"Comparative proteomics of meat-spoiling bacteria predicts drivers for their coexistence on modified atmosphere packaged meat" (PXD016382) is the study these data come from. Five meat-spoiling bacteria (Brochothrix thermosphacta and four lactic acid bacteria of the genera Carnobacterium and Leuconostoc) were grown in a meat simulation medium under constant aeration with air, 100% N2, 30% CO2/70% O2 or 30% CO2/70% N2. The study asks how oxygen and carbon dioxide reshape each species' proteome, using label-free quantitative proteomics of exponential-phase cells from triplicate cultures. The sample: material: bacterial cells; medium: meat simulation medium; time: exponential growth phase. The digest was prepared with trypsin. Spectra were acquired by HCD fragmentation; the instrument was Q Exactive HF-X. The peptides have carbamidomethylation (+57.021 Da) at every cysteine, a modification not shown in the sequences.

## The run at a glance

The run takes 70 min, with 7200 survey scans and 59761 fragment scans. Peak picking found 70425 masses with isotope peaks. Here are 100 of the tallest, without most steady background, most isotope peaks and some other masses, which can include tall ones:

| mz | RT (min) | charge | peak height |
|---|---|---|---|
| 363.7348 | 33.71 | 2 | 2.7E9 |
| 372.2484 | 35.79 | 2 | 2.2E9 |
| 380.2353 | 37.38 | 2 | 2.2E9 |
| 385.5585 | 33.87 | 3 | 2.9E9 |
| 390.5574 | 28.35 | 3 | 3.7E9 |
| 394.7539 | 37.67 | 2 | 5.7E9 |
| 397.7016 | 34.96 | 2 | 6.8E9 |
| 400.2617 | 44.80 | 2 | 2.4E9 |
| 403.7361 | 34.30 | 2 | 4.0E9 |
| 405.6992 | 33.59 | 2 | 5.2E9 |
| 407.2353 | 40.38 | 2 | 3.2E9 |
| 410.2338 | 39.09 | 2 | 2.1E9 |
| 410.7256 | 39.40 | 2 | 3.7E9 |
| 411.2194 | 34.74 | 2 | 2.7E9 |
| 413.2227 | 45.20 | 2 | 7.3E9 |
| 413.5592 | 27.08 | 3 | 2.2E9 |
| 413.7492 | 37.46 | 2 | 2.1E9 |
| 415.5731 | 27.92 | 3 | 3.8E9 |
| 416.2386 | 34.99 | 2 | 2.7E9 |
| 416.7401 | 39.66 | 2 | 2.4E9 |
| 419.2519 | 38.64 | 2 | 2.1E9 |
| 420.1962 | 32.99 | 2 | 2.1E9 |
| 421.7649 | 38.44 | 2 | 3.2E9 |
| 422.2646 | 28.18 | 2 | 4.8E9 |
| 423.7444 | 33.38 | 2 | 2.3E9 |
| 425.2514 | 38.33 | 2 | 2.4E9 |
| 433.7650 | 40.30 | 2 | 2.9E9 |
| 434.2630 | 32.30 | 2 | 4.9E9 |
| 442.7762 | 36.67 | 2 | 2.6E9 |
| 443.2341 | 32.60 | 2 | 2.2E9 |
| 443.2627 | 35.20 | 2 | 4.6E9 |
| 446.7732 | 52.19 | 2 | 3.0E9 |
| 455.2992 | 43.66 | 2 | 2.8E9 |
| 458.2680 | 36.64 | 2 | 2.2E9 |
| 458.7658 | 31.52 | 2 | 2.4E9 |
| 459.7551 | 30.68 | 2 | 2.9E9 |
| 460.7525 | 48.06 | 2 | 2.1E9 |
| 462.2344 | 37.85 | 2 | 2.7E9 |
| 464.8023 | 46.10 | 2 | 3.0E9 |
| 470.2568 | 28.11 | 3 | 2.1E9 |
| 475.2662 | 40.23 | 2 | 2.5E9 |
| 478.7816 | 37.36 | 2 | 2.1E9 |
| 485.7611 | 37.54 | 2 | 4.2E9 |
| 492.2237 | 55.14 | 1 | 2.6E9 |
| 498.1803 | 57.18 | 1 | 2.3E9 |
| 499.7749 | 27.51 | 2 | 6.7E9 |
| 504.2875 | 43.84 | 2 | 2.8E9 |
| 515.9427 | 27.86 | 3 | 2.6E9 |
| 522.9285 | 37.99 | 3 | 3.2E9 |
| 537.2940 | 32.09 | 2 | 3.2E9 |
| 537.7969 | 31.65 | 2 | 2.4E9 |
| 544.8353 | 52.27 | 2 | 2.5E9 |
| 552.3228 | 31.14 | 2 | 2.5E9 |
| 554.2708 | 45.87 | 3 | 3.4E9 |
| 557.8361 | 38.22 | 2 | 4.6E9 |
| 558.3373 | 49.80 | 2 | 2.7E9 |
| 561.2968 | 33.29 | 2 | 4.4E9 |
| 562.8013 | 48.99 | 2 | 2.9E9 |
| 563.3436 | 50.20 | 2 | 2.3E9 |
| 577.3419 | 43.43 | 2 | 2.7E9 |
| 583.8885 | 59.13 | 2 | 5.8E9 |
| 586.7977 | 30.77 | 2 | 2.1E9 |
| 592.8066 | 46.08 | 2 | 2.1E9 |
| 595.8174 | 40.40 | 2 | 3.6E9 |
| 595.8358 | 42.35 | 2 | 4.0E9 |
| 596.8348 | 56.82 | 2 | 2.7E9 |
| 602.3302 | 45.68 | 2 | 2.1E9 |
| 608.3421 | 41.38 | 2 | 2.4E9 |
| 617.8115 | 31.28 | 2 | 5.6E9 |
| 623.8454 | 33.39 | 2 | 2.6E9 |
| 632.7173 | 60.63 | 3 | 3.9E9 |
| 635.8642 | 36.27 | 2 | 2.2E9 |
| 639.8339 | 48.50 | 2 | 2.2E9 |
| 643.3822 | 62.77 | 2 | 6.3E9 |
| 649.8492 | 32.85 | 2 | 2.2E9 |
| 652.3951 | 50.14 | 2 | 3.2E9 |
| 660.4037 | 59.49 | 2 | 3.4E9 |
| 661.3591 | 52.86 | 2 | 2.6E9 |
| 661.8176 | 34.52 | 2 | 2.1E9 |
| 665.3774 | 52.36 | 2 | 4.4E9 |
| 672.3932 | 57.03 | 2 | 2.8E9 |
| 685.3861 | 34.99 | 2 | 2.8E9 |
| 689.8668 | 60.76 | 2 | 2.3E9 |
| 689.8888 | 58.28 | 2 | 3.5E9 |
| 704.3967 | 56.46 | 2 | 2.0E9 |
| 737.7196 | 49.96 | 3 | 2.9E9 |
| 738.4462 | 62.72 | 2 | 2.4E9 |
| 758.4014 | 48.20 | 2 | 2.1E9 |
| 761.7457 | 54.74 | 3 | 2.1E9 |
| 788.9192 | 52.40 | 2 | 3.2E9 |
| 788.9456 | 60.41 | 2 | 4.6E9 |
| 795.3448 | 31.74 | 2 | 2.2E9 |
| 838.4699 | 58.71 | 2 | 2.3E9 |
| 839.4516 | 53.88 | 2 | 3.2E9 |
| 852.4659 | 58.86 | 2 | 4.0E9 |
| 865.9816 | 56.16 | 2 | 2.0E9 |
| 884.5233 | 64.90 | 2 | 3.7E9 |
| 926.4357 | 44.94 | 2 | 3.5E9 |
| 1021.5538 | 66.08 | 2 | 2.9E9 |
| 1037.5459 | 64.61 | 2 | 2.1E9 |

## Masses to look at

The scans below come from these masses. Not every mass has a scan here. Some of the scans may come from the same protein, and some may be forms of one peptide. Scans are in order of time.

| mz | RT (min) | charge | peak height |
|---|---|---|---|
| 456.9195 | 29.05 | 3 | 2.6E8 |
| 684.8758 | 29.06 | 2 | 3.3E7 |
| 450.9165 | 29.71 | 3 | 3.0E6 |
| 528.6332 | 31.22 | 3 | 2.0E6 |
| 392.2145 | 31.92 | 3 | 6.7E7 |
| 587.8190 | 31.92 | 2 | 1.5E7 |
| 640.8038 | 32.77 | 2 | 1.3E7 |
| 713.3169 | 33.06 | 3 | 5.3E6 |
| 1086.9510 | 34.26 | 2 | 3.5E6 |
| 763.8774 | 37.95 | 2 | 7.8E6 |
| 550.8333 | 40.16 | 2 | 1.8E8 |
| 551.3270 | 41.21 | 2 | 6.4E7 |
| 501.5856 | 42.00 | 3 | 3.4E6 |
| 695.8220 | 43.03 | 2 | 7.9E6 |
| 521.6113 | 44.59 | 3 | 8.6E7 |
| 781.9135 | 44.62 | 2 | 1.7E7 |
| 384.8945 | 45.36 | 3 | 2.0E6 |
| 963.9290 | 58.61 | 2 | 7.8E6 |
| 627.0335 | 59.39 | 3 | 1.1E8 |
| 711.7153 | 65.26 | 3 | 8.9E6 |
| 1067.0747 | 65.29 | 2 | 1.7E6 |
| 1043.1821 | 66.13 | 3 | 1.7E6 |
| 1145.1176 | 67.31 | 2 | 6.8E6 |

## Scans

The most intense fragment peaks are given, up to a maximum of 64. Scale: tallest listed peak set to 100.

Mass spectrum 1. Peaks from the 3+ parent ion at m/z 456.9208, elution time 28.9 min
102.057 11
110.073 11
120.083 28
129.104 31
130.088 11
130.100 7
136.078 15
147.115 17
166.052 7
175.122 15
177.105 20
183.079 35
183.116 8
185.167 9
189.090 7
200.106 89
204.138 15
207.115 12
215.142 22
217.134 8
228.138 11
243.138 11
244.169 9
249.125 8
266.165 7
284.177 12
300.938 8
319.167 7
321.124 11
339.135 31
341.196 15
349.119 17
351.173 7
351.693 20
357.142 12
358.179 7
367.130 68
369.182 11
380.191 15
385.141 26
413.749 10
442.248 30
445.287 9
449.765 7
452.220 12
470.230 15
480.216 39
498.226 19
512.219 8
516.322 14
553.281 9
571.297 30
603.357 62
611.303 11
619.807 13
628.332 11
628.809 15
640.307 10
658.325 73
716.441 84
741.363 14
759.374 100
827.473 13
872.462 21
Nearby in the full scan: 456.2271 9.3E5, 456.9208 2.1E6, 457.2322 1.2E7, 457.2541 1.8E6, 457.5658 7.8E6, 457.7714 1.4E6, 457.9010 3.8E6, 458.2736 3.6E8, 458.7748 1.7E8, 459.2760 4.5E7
Identified fragments: 147.115 = y1 +K, 204.138 = y2 +G, 319.167 = y3 +D, 449.765 = y8²⁺, 628.332 = y11²⁺ +NNE, 228.138 = b2 +LN, 129.104 = y1-H2O, 130.088 = y1-NH3, 102.057 = imm E
Peptide: LNNELNRPVDGK 0.90

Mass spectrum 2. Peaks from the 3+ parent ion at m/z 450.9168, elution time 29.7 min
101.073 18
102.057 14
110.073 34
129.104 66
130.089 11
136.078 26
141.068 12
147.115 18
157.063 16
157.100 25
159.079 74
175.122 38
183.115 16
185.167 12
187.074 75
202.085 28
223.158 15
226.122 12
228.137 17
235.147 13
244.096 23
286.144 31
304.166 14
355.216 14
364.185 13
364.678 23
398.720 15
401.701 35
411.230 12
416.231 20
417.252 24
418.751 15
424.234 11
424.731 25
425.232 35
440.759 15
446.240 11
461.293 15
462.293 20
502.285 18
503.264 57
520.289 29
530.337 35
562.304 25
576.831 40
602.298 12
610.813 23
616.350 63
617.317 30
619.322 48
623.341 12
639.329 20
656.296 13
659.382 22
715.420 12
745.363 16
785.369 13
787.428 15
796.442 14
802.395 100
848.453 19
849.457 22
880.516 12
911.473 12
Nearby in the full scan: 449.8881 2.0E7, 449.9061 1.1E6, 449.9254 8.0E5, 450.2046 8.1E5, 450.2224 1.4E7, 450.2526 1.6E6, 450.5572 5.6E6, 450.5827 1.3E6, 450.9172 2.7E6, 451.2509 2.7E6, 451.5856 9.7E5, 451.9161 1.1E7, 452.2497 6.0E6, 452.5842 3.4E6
Identified fragments: 147.115 = y1 +K, 880.516 = y8, 440.759 = y8²⁺, 562.304 = y10²⁺ +NE, 619.322 = y11²⁺ +N, 228.137 = b2 +LN, 129.104 = y1-H2O, 130.089 = y1-NH3, 610.813 = y11-NH3²⁺, 102.057 = imm E
Peptide: LNNELNRPVD[-18.0106]GK 0.35

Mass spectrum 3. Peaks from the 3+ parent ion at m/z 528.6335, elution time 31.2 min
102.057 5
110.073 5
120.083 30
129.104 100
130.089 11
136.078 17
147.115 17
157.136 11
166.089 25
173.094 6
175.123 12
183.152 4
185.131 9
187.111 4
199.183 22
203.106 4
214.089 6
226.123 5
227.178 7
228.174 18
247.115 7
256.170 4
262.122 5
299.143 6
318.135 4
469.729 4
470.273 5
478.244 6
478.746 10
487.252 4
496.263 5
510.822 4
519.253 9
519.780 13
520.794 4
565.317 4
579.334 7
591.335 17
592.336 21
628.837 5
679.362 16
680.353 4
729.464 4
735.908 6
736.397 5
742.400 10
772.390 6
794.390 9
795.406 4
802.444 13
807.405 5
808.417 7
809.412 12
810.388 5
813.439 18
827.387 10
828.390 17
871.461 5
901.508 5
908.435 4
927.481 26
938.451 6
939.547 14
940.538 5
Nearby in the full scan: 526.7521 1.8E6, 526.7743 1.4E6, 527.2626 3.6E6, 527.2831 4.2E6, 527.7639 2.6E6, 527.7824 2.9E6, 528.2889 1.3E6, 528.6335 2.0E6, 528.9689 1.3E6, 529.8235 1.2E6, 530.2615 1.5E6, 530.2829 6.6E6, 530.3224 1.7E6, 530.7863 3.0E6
Identified fragments: 147.115 = y1 +K, 939.547 = y9, 470.273 = y9²⁺, 520.794 = y10²⁺ +T, 628.837 = y12²⁺ +TD, 679.362 = y13²⁺ +T, 735.908 = y14²⁺ +L, 227.178 = b2 +IL, 129.104 = y1-H2O, 130.089 = y1-NH3, 228.174 = y2-H2O, 519.780 = b10-NH3²⁺, 199.183 = a2, 102.057 = imm E
Peptide: ILTTDTPGKQPEGVK 0.99

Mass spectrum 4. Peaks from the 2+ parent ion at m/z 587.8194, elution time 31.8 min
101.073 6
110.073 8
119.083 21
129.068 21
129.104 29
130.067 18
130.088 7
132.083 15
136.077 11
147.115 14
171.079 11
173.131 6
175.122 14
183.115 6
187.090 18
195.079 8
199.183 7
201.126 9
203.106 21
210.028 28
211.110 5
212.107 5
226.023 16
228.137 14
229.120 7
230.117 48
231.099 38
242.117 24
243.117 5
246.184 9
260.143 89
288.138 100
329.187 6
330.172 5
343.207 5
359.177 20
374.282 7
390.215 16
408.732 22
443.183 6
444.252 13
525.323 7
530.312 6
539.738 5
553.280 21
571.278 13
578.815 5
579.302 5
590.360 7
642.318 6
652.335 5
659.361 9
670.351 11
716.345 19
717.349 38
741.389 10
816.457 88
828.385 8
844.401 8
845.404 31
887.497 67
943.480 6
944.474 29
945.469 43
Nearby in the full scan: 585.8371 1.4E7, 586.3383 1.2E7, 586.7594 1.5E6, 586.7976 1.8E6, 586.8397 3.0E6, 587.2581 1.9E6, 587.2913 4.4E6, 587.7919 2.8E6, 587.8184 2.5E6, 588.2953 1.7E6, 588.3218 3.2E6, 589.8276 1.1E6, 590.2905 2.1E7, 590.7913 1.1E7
Identified fragments: 147.115 = y1 +K, 246.184 = y2 +V, 374.282 = y3 +K, 590.360 = y5 +TD, 816.457 = y7 +PE, 408.732 = y7²⁺, 887.497 = y8 +A, 444.252 = y8²⁺, 288.138 = b2 +TW, 359.177 = b3 +A, 129.104 = y1-H2O, 130.088 = y1-NH3, 260.143 = a2, 578.815 = precursor-H2O²⁺, 579.302 = precursor-NH3²⁺, 443.183 = PETD internal, 571.278 = PETDK internal, 670.351 = PETDKV internal
Peptide: TWAPETDKVK 0.99
Another precursor seems to contribute: TQVQYYGTGR [z=2] - 175.122 = y1, 230.117 = b2, 329.187 = b3, 390.215 = y4, 553.280 = y5, 716.345 = y6, 943.480 = y8

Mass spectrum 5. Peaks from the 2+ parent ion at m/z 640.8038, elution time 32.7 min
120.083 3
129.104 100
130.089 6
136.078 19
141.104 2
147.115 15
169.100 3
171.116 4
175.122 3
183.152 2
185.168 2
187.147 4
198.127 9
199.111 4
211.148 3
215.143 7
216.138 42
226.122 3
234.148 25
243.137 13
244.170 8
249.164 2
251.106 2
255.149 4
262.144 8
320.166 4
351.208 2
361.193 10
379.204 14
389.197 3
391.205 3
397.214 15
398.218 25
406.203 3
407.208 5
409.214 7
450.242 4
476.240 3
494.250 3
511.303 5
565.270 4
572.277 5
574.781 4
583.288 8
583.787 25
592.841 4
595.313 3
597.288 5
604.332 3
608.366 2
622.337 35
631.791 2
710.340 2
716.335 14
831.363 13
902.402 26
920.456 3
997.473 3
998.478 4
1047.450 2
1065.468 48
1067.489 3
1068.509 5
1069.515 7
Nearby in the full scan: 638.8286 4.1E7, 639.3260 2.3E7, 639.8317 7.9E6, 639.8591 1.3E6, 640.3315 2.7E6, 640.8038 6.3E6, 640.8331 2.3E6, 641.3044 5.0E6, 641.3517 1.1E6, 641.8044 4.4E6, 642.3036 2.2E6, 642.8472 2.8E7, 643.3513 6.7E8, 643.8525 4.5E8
Identified fragments: 147.115 = y1 +K, 262.144 = y2 +D, 409.214 = y3 +F, 572.277 = y4 +Y, 716.335 = y6 +GS, 831.363 = y7 +D, 902.402 = y8 +A, 1065.468 = y9 +Y, 597.288 = y10²⁺ +K, 216.138 = b2 +SK, 379.204 = b3 +Y, 450.242 = b4 +A, 565.270 = b5 +D, 129.104 = y1-H2O, 130.089 = y1-NH3, 391.205 = y3-H2O, 1047.450 = y9-H2O, 198.127 = b2-H2O, 199.111 = b2-NH3, 361.193 = b3-H2O, 351.208 = a3, 251.106 = SY internal, 120.083 = imm F, 136.078 = imm Y
Peptide: SKYADGSYFDK 0.99

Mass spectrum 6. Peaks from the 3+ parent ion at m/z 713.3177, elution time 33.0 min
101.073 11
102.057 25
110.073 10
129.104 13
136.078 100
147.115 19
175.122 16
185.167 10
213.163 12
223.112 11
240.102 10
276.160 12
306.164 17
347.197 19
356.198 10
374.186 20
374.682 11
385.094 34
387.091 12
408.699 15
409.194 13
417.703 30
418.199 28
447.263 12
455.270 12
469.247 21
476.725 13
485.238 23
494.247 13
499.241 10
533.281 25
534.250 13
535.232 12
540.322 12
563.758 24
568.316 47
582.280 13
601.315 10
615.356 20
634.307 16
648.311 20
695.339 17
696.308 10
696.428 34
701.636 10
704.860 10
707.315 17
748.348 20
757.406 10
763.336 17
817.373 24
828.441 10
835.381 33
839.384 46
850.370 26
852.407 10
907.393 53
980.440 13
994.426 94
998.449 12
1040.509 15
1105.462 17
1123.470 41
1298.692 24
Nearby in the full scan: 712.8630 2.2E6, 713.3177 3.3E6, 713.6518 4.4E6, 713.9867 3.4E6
Identified fragments: 147.115 = y1 +K, 276.160 = y2 +E, 347.197 = y3 +A, 533.281 = y4 +W, 648.311 = y5 +D, 763.336 = y6 +D, 850.370 = y7 +S, 907.393 = y8 +G, 994.426 = y9 +S, 1123.470 = y10 +E, 852.407 = b8, 129.104 = y1-H2O, 1105.462 = y10-H2O, 534.250 = b5-H2O, 535.232 = b5-NH3, 634.307 = b6-NH3, 748.348 = b7-NH3, 374.186 = b7-H2O²⁺, 374.682 = b7-NH3²⁺, 835.381 = b8-NH3, 417.703 = b8-H2O²⁺, 418.199 = b8-NH3²⁺, 998.449 = b9-NH3, 499.241 = b9-H2O²⁺, 563.758 = b10-H2O²⁺, 101.073 = a1, 707.315 = precursor-H2O³⁺, 102.057 = imm E, 110.073 = imm H, 136.078 = imm Y
Peptide: QTGQHVNSYESGSDDWAEK 0.99

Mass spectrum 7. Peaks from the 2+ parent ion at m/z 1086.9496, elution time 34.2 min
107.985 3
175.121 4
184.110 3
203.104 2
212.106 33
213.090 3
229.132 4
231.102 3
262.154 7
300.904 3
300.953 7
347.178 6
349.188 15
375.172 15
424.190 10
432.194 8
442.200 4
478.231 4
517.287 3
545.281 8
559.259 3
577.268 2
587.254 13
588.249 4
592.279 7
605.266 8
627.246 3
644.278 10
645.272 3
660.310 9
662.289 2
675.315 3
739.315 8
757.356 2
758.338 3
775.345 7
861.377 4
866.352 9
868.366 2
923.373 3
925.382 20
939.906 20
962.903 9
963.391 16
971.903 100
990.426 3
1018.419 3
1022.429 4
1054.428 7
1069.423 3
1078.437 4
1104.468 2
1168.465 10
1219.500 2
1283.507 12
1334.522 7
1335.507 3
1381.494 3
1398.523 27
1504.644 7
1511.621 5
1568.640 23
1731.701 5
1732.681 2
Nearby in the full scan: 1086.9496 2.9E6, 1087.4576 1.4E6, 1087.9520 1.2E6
Identified fragments: 175.121 = y1 +R, 262.154 = y2 +S, 349.188 = y3 +S, 478.231 = y4 +E, 592.279 = y5 +N, 739.315 = y6 +M[+15.9949], 868.366 = y7 +E, 925.382 = y8 +G, 1054.428 = y9 +E, 1168.465 = y10 +N, 1283.507 = y11 +D, 1398.523 = y12 +D, 1511.621 = y13 +I, 1568.640 = y14 +G, 1731.701 = y15 +Y, 866.352 = y15²⁺, 923.373 = y16²⁺ +N, 971.903 = y17²⁺ +P, 1022.429 = y18²⁺ +T, 231.102 = b2 +ET, 442.200 = b4 +PN, 605.266 = b5 +Y, 662.289 = b6 +G, 675.315 = y6-CH4SO, 861.377 = y8-CH4SO, 990.426 = y9-CH4SO, 1104.468 = y10-CH4SO, 1219.500 = y11-CH4SO, 1334.522 = y12-CH4SO, 1381.494 = y12-NH3, 1504.644 = y14-CH4SO, 939.906 = y17-CH4SO²⁺, 962.903 = y17-H2O²⁺, 963.391 = y17-NH3²⁺, 213.090 = b2-H2O, 424.190 = b4-H2O, 587.254 = b5-H2O, 644.278 = b6-H2O, 757.356 = b7-H2O, 758.338 = b7-NH3, 203.104 = a2, 577.268 = a5, 1078.437 = precursor-NH3²⁺, 184.110 = PN-CO internal, 212.106 = PN internal, 375.172 = PNY internal, 432.194 = PNYG internal, 545.281 = PNYGI internal, 660.310 = PNYGID internal
Peptide: ETPNYGIDDNEGEM[+15.9949]NESSR 0.99

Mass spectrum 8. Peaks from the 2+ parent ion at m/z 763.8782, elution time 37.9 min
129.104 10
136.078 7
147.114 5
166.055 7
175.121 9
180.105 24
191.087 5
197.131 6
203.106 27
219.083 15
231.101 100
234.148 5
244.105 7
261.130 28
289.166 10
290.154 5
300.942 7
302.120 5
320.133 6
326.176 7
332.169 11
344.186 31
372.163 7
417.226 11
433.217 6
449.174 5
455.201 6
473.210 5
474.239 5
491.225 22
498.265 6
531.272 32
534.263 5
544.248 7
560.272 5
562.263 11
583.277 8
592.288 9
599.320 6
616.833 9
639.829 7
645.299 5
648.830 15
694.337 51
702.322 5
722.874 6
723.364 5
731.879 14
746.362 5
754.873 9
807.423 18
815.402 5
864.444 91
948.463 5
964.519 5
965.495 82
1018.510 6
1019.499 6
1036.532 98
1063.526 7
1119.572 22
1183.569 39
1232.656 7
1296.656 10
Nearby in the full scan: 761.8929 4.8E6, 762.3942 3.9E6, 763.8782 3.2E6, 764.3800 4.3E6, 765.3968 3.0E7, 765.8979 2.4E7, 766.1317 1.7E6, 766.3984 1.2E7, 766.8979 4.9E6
Identified fragments: 175.121 = y1 +R, 289.166 = y2 +N, 417.226 = y3 +Q, 531.272 = y4 +N, 694.337 = y5 +Y, 807.423 = y6 +L, 864.444 = y7 +G, 965.495 = y8 +T, 1036.532 = y9 +A, 1183.569 = y10 +M[+15.9949], 592.288 = y10²⁺, 1296.656 = y11 +I, 648.830 = y11²⁺, 231.101 = b2 +TE, 344.186 = b3 +I, 491.225 = b4 +M[+15.9949], 562.263 = b5 +A, 948.463 = y8-NH3, 1019.499 = y9-NH3, 1119.572 = y10-CH4SO, 583.277 = y10-H2O²⁺, 1232.656 = y11-CH4SO, 616.833 = y11-CH4SO²⁺, 639.829 = y11-H2O²⁺, 326.176 = b3-H2O, 473.210 = b4-H2O, 498.265 = b5-CH4SO, 544.248 = b5-H2O, 645.299 = b6-H2O, 702.322 = b7-H2O, 815.402 = b8-H2O, 203.106 = a2, 534.263 = a5, 731.879 = precursor-CH4SO²⁺, 754.873 = precursor-H2O²⁺, 191.087 = M[+15.9949]A-CO internal, 219.083 = M[+15.9949]A internal, 261.130 = IM[+15.9949] internal, 302.120 = M[+15.9949]AT-H2O internal, 320.133 = M[+15.9949]AT internal, 332.169 = IM[+15.9949]A internal, 433.217 = IM[+15.9949]AT internal, 136.078 = imm Y
Peptide: TEIM[+15.9949]ATGLYNQNR 0.99

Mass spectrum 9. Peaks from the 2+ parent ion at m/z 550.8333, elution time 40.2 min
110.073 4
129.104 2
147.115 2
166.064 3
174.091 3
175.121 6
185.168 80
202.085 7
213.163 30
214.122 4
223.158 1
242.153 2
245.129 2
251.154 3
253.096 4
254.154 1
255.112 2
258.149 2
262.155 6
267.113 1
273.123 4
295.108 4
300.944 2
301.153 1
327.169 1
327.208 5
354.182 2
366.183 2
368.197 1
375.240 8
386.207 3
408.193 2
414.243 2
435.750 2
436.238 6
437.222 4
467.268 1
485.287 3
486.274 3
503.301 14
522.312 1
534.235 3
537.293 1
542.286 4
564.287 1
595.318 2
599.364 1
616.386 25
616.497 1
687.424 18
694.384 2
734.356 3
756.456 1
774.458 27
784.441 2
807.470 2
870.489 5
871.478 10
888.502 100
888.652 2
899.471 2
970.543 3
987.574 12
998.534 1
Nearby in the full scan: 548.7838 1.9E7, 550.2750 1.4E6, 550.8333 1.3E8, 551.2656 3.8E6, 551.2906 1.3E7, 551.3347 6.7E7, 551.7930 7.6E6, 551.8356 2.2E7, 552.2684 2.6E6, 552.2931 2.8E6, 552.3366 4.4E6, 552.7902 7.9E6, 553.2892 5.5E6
Identified fragments: 175.121 = y1 +R, 262.155 = y2 +S, 375.240 = y3 +L, 503.301 = y4 +Q, 616.386 = y5 +L, 687.424 = y6 +A, 774.458 = y7 +S, 888.502 = y8 +N, 987.574 = y9 +V, 213.163 = b2 +IV, 327.208 = b3 +N, 414.243 = b4 +S, 245.129 = y2-NH3, 485.287 = y4-H2O, 486.274 = y4-NH3, 599.364 = y5-NH3, 870.489 = y8-H2O, 871.478 = y8-NH3, 435.750 = y8-H2O²⁺, 436.238 = y8-NH3²⁺, 970.543 = y9-NH3, 467.268 = b5-H2O, 185.168 = a2, 174.091 = NS-CO internal, 202.085 = NS internal, 214.122 = VN internal, 242.153 = LQ internal, 255.112 = NSA-H2O internal, 273.123 = NSA internal, 301.153 = VNS internal, 386.207 = NSAL internal
Peptide: IVNSALQLSR 0.99

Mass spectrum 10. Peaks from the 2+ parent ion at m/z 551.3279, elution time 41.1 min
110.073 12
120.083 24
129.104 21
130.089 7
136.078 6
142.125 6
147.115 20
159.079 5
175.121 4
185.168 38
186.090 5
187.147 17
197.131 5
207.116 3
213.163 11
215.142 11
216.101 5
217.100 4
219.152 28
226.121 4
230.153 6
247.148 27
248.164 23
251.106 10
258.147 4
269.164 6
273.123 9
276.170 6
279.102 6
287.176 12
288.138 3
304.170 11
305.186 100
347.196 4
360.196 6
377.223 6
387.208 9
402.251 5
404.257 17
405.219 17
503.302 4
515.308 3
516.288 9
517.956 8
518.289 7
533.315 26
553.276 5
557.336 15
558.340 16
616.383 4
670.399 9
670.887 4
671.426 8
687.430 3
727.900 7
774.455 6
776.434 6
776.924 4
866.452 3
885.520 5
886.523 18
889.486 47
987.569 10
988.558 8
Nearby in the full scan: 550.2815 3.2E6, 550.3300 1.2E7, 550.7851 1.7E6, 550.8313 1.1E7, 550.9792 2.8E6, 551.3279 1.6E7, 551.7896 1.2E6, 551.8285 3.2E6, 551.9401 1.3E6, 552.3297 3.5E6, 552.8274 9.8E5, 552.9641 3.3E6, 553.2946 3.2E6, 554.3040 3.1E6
Relative to scan 9, this peptide measures about 0.99 Da heavier. Recurring here: scan 9's b2, y1, y4, y5, y6 and y7. Shifted by that mass: scan 9's y8 to 889.486, y9 to 988.558.
Identified fragments: 175.121 = y1 +R, 503.302 = y4 +QLS, 616.383 = y5 +L, 687.430 = y6 +A, 774.455 = y7 +S, 889.486 = y8 +N[+0.9840], 988.558 = y9 +V, 213.163 = b2 +IV, 670.399 = y6-NH3, 185.168 = a2
Peptide: IVN[+0.9840]SALQLSR 0.99

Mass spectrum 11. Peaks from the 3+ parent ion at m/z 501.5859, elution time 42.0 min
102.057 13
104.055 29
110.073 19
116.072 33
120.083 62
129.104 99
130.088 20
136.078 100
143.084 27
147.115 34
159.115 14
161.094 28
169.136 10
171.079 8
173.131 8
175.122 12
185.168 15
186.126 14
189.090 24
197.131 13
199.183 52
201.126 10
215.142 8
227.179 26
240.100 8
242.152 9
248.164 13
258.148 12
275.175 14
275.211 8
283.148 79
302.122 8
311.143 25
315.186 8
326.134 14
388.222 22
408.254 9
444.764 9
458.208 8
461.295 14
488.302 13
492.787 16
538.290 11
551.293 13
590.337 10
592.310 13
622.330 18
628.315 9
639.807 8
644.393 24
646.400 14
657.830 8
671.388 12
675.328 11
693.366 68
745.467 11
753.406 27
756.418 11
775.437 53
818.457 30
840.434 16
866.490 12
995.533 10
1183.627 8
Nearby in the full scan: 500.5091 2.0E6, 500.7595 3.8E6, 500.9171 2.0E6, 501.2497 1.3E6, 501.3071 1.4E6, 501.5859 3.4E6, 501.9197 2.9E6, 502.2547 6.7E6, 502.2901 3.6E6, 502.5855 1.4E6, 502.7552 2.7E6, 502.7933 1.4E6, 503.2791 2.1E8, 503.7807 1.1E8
Identified fragments: 147.115 = y1 +K, 275.211 = y2 +K, 461.295 = y3 +W, 590.337 = y4 +E, 753.406 = y5 +Y, 866.490 = y6 +I, 995.533 = y7 +E, 592.310 = y9²⁺ +ST, 657.830 = y10²⁺ +M, 189.090 = b2 +ST, 129.104 = y1-H2O, 130.088 = y1-NH3, 171.079 = b2-H2O, 302.122 = b3-H2O, 161.094 = a2, 102.057 = imm E, 104.055 = imm M, 136.078 = imm Y
Peptide: STMSTEIYEWKK 0.99

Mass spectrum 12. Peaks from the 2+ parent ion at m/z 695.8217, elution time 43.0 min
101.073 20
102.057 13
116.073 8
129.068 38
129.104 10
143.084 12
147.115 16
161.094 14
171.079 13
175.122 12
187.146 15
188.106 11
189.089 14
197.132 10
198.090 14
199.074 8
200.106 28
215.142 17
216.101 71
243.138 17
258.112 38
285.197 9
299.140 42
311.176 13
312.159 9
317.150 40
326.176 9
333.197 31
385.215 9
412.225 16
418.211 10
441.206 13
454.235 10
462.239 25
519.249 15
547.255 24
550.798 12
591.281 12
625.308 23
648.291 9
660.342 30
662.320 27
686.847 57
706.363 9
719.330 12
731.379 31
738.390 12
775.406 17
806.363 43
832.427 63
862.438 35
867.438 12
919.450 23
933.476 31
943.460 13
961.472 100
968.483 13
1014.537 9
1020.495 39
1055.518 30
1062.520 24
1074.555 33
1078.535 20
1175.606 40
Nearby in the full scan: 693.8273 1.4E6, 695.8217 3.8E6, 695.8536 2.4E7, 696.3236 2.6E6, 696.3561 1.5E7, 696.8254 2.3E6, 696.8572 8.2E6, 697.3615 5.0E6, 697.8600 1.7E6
Identified fragments: 147.115 = y1 +K, 333.197 = y2 +W, 462.239 = y3 +E, 625.308 = y4 +Y, 738.390 = y5 +I, 867.438 = y6 +E, 968.483 = y7 +T, 1055.518 = y8 +S, 189.089 = b2 +ST, 129.104 = y1-H2O, 171.079 = b2-H2O, 161.094 = a2, 102.057 = imm E
Peptide: STM[+15.9949]STEIYEWK 0.90
Another precursor seems to contribute: GAEITISAEGADEK [z=2] - 129.068 = b2, 258.112 = b3, 519.249 = y5, 648.291 = y6, 719.330 = y7, 806.363 = y8, 919.450 = y9, 1020.495 = y10

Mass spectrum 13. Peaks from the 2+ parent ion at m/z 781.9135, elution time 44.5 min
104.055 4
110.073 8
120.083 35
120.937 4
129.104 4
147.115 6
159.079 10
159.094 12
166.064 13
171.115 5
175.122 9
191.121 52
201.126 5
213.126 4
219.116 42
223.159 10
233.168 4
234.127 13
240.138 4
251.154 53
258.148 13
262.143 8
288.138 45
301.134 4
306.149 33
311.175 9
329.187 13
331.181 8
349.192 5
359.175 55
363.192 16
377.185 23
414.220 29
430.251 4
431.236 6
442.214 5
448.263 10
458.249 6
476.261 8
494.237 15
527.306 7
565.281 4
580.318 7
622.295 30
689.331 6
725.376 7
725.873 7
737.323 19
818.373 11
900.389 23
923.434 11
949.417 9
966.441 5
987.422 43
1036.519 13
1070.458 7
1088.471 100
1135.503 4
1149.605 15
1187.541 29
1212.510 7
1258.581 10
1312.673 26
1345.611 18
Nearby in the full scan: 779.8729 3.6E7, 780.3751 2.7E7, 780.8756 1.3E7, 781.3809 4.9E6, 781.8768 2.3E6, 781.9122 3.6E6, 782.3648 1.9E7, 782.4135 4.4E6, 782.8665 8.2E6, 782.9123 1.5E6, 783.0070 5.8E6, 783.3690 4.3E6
Identified fragments: 175.122 = y1 +R, 580.318 = y4 +YIE, 923.434 = y7 +NND, 1036.519 = y8 +I, 1149.605 = y9 +L, 1312.673 = y10 +Y, 725.376 = y11²⁺ +H, 251.154 = b2 +LH, 414.220 = b3 +Y, 527.306 = b4 +L, 565.281 = b9-NH3²⁺, 223.159 = a2, 110.073 = imm H, 725.873 = y11²⁺+i
Peptide: LHYLINNDYIER 0.99
Another precursor seems to contribute: AFSAVTSYDGAMTDK [z=2] - 147.115 = y1, 219.116 = b2, 262.143 = y2, 306.149 = b3, 363.192 = y3, 377.185 = b4, 476.261 = b5, 494.237 = y4, 622.295 = y6, 737.323 = y7, 900.389 = y8, 987.422 = y9, 1088.471 = y10, 1187.541 = y11, 1258.581 = y12, 1345.611 = y13

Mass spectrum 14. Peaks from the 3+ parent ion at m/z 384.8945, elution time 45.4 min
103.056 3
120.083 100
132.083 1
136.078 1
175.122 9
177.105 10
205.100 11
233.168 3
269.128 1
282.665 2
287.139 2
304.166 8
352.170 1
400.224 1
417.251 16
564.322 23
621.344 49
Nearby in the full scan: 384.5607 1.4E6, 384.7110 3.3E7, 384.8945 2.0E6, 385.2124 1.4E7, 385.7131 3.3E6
Identified fragments: none made
Peptide: unidentified

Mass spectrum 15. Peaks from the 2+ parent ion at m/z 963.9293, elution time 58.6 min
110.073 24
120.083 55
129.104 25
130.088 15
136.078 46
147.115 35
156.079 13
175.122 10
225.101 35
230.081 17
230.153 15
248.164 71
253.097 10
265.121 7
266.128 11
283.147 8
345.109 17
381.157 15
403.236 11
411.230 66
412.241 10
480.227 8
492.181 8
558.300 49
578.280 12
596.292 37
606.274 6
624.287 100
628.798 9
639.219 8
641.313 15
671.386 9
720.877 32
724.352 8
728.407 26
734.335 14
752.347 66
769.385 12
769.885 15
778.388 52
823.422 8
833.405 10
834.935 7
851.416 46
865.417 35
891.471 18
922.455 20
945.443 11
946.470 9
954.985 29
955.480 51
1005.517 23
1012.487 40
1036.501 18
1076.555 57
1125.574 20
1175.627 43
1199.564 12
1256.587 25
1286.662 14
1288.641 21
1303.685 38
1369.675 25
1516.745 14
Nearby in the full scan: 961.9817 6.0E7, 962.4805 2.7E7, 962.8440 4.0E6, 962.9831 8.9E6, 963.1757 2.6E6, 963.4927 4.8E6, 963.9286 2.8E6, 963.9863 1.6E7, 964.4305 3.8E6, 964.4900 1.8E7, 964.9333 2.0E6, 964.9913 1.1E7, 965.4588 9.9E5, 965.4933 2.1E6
Identified fragments: 175.122 = y1 +R, 403.236 = y3 +VE, 778.388 = y6 +PYD, 865.417 = y7 +S, 1012.487 = y8 +F, 1125.574 = y9 +L, 1288.641 = y10 +Y, 230.081 = b2 +ND, 345.109 = b3 +D, 492.181 = b4 +F, 639.219 = b5 +M[+15.9949], 120.083 = imm F, 136.078 = imm Y
Peptide: NDDFM[+15.9949]YLFSPYDVER 0.98

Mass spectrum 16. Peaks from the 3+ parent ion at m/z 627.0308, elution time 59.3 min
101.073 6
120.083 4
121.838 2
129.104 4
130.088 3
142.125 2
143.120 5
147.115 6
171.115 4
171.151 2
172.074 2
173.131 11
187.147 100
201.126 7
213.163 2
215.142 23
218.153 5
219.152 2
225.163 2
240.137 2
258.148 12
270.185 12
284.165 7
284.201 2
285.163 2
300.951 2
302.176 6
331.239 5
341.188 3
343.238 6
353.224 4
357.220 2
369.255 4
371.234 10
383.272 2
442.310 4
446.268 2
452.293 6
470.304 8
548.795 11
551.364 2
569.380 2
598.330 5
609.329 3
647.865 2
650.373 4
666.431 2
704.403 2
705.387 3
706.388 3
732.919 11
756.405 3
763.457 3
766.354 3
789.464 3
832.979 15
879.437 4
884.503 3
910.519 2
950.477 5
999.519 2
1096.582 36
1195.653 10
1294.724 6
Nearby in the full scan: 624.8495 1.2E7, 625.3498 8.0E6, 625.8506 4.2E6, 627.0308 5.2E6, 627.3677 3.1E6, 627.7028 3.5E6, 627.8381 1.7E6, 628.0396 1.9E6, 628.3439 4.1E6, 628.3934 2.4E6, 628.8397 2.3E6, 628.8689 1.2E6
Identified fragments: 147.115 = y1 +K, 218.153 = y2 +A, 331.239 = y3 +L, 446.268 = y4 +D, 609.329 = y5 +Y, 756.405 = y6 +F, 884.503 = y7 +K, 1096.582 = y9 +PD, 548.795 = y9²⁺, 1195.653 = y10 +V, 598.330 = y10²⁺, 1294.724 = y11 +V, 647.865 = y11²⁺, 704.403 = y12²⁺ +L, 732.919 = y13²⁺ +G, 789.464 = y14²⁺ +L, 832.979 = y15²⁺ +S, 215.142 = b2 +TL, 302.176 = b3 +S, 129.104 = y1-H2O, 130.088 = y1-NH3, 201.126 = y2-NH3, 284.165 = b3-H2O, 666.431 = b7-H2O, 187.147 = a2, 143.120 = LG-CO internal, 171.115 = LG internal, 213.163 = LV internal, 240.137 = SLG-H2O internal, 258.148 = SLG internal, 270.185 = GLV internal, 284.201 = LGL internal, 341.188 = PDK internal, 369.255 = GLVV internal, 371.234 = LSLG internal, 383.272 = LGLV internal, 766.354 = PDKFYD internal, 120.083 = imm F
Peptide: TLSLGLVVPDKFYDLAK 0.99

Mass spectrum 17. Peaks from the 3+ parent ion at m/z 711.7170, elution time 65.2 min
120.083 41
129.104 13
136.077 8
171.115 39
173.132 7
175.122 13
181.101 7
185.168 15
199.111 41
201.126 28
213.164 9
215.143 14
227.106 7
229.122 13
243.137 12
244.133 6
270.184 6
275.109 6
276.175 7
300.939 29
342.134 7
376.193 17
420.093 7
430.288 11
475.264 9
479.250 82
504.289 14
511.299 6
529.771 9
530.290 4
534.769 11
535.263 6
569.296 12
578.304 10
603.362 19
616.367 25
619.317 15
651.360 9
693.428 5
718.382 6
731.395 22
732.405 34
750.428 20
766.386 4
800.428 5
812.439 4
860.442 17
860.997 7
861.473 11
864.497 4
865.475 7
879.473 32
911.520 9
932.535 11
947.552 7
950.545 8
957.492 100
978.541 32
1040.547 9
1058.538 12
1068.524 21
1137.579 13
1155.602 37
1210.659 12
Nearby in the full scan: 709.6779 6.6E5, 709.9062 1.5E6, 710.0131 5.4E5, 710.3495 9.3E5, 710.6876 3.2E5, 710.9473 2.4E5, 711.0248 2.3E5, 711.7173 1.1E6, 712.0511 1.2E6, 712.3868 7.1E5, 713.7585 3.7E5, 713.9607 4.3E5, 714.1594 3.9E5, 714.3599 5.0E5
Identified fragments: 175.122 = y1 +R, 430.288 = y4 +AAL, 616.367 = y5 +W, 731.395 = y6 +D, 860.442 = y7 +E, 957.492 = y8 +P, 479.250 = y8²⁺, 1058.538 = y9 +T, 529.771 = y9²⁺, 1155.602 = y10 +P, 578.304 = y10²⁺, 229.122 = b2 +DI, 376.193 = b3 +F, 504.289 = b4 +K, 619.317 = b5 +D, 732.405 = b6 +I, 879.473 = b7 +F, 978.541 = b8 +V, 1137.579 = y10-H2O, 569.296 = y10-H2O²⁺, 244.133 = b4-NH3²⁺, 861.473 = b7-H2O, 201.126 = a2, 950.545 = a8, 171.115 = PT-CO internal, 181.101 = PT-H2O internal, 199.111 = PT internal, 227.106 = PE internal, 276.175 = FK internal, 342.134 = PED internal, 475.264 = DIFV internal, 120.083 = imm F
Peptide: DIFKDIFVPTPEDWAALR 0.99

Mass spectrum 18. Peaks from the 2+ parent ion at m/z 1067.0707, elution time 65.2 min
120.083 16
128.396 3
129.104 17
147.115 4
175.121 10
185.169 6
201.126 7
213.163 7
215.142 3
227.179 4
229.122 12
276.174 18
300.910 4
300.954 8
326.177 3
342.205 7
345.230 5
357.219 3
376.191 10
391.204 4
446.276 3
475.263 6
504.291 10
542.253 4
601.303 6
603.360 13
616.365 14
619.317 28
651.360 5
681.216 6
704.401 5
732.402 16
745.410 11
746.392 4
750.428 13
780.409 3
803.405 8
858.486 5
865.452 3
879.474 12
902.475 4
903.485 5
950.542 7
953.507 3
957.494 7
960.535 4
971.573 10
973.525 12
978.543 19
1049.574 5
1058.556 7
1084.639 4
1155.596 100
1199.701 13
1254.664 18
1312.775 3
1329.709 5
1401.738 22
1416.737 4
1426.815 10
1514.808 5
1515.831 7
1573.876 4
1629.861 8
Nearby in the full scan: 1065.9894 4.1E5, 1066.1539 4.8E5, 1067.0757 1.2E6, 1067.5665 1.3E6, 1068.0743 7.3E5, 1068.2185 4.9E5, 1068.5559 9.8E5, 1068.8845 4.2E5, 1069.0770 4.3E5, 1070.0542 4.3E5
The same neutral mass as scan 17, in a different charge state and at about the same time. The peaks in common include that scan's b5, b6, b7, b8, y1, y5, y8 and y10.
Identified fragments: 175.121 = y1 +R, 616.365 = y5, 957.494 = y8 +PED, 1155.596 = y10 +PT, 1254.664 = y11 +V, 1401.738 = y12 +F, 1629.861 = y14 +DI, 229.122 = b2 +DI, 376.191 = b3 +F, 504.291 = b4 +K, 619.317 = b5 +D, 732.402 = b6 +I, 879.474 = b7 +F, 978.543 = b8 +V, 601.303 = b5-H2O, 960.535 = b8-H2O, 201.126 = a2, 950.542 = a8, 1058.556 = precursor-NH3²⁺, 276.174 = FK internal, 357.219 = KDI internal, 391.204 = FKD internal, 475.263 = DIFV internal, 120.083 = imm F
Peptide: DIFKDIFVPTPEDWAALR 0.99

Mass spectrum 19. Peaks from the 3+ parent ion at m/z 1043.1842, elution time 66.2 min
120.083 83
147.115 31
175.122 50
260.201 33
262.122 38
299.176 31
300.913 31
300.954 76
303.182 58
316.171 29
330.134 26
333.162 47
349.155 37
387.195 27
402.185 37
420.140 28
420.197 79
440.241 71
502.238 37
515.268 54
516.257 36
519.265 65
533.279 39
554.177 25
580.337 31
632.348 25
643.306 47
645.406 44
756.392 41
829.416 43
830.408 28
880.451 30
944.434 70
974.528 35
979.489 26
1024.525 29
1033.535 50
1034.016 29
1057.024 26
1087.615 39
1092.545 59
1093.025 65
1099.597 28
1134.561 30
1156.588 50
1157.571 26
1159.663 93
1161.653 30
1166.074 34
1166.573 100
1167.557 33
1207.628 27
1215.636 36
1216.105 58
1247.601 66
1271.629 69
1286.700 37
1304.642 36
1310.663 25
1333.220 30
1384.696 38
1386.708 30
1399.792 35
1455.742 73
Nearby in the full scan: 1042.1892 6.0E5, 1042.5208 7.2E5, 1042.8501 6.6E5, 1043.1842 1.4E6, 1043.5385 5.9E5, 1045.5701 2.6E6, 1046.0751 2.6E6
Identified fragments: 175.122 = y1 +R, 303.182 = y2 +Q, 440.241 = y3 +H, 829.416 = y6 +EM[+15.9949]I, 944.434 = y7 +D, 1156.588 = y9 +LV, 1271.629 = y10 +D, 1384.696 = y11 +L, 1455.742 = y12 +A, 1057.024 = y18²⁺, 1092.545 = y19²⁺ +A, 1166.074 = y20²⁺ +F, 1247.601 = y21²⁺ +Y, 519.265 = b5, 632.348 = b6 +L, 1207.628 = y10-CH4SO, 1157.571 = y20-NH3²⁺, 316.171 = b3-H2O, 502.238 = b5-NH3, 1166.573 = b11-H2O, 1167.557 = b11-NH3, 299.176 = NAL internal, 333.162 = FNA internal, 349.155 = SFN internal, 120.083 = imm F
Peptide: VSFNALYFANGDEELALDLVDEM[+15.9949]IHQR via the M+2 peak 0.85

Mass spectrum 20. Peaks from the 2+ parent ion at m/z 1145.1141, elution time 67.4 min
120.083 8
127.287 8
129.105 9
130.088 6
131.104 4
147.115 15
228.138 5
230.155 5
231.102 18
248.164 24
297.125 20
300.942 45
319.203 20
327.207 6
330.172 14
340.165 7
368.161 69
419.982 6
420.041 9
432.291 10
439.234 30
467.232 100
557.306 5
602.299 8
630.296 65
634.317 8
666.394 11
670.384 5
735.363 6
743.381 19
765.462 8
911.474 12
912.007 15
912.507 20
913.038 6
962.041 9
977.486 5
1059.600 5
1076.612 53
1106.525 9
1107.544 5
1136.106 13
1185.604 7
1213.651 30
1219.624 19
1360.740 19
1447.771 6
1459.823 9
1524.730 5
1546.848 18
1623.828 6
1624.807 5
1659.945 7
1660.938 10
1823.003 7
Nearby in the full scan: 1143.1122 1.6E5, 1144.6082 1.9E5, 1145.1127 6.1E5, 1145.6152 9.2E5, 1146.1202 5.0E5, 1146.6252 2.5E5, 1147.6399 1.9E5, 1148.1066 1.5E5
Identified fragments: 147.115 = y1 +K, 248.164 = y2 +T, 319.203 = y3 +A, 432.291 = y4 +L, 666.394 = y6 +SF, 765.462 = y7 +V, 1076.612 = y10 +PDV, 1360.740 = y12 +FH, 1459.823 = y13 +V, 1546.848 = y14 +S, 1659.945 = y15 +L, 1823.003 = y16 +Y, 912.007 = y16²⁺, 297.125 = b4, 368.161 = b5 +A, 467.232 = b6 +V, 630.296 = b7 +Y, 743.381 = b8 +L, 1623.828 = b16, 129.105 = y1-H2O, 130.088 = y1-NH3, 230.155 = y2-H2O, 1059.600 = y10-NH3, 911.474 = b10-H2O, 340.165 = a5, 439.234 = a6, 602.299 = a7, 1136.106 = precursor-H2O²⁺, 228.138 = GAV internal, 120.083 = imm F, 912.507 = y16²⁺+i, 1660.938 = y15+i
Peptide: [-17.0265]-QGAGAVYLSVFHPDVVSFLATK 0.99

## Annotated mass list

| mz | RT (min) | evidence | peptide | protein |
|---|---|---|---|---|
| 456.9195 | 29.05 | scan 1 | LNNELNRPVDGK | Ribonucleoside-diphosphate reductase (A0A1D2L5W9) |
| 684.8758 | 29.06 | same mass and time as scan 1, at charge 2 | LNNELNRPVDGK | Ribonucleoside-diphosphate reductase (A0A1D2L5W9) |
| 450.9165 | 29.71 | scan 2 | LNNELNRPVD[-18.0106]GK (only a guess) | Ribonucleoside-diphosphate reductase (A0A1D2L5W9), if the peptide is right |
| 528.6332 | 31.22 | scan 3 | ILTTDTPGKQPEGVK | DUF1510 domain-containing protein (A0A291KHM4) |
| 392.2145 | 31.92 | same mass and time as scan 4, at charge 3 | TWAPETDKVK | Ribonucleoside-diphosphate reductase (A0A1D2L5W9) |
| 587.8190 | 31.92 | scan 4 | TWAPETDKVK | Ribonucleoside-diphosphate reductase (A0A1D2L5W9) |
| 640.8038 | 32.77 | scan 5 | SKYADGSYFDK | Ribonucleoside-diphosphate reductase (A0A1D2L5W9) |
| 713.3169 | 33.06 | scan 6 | QTGQHVNSYESGSDDWAEK | DUF1510 domain-containing protein (A0A291KHM4) |
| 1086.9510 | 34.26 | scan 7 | ETPNYGIDDNEGEM[+15.9949]NESSR | DUF1510 domain-containing protein (A0A291KHM4) |
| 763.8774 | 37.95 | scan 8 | TEIM[+15.9949]ATGLYNQNR | Ribonucleoside-diphosphate reductase (A0A1D2L5W9) |
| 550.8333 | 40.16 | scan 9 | IVNSALQLSR | Ribonucleoside-diphosphate reductase (A0A1D2L5W9) |
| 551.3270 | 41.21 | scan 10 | IVN[+0.9840]SALQLSR | Ribonucleoside-diphosphate reductase (A0A1D2L5W9) |
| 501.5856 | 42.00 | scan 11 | STMSTEIYEWKK | Ribonucleoside-diphosphate reductase (A0A1D2L5W9) |
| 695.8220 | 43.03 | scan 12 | STM[+15.9949]STEIYEWK | Ribonucleoside-diphosphate reductase (A0A1D2L5W9) |
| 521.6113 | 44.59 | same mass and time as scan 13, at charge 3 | LHYLINNDYIER | Ribonucleoside-diphosphate reductase (A0A1D2L5W9) |
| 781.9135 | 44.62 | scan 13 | LHYLINNDYIER | Ribonucleoside-diphosphate reductase (A0A1D2L5W9) |
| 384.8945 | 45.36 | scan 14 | unassigned | - |
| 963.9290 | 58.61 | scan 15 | NDDFM[+15.9949]YLFSPYDVER | Ribonucleoside-diphosphate reductase (A0A1D2L5W9) |
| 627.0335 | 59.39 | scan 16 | TLSLGLVVPDKFYDLAK | Ribonucleoside-diphosphate reductase (A0A1D2L5W9) |
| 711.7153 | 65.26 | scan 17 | DIFKDIFVPTPEDWAALR | Ribonucleoside-diphosphate reductase (A0A1D2L5W9) |
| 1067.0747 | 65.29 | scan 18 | DIFKDIFVPTPEDWAALR | Ribonucleoside-diphosphate reductase (A0A1D2L5W9) |
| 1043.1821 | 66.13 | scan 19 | VSFNALYFANGDEELALDLVDEM[+15.9949]IHQR via the M+2 peak | Ribonucleoside-diphosphate reductase (A0A1D2L5W9) |
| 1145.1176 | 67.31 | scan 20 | [-17.0265]-QGAGAVYLSVFHPDVVSFLATK | Ribonucleoside-diphosphate reductase (A0A1D2L5W9) |

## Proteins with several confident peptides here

- Scans 1, 4, 5, 8, 9, 10, 11, 12, 13, 15, 16, 17, 18, 19 and 20: 13 peptides of Ribonucleoside-diphosphate reductase (CNY62_10775, A0A1D2L5W9). These scans cover residues 21-32, 64-75, 131-157, 194-203, 253-274, 286-317, 527-537, 542-582 and 668-679 of its 726 residues. Scan 2 may belong here too.
- Scans 3, 6 and 7: 3 peptides of DUF1510 domain-containing protein (BTBSAS_110038, A0A291KHM4). These scans cover residues 21-39, 72-86 and 148-166 of its 236 residues.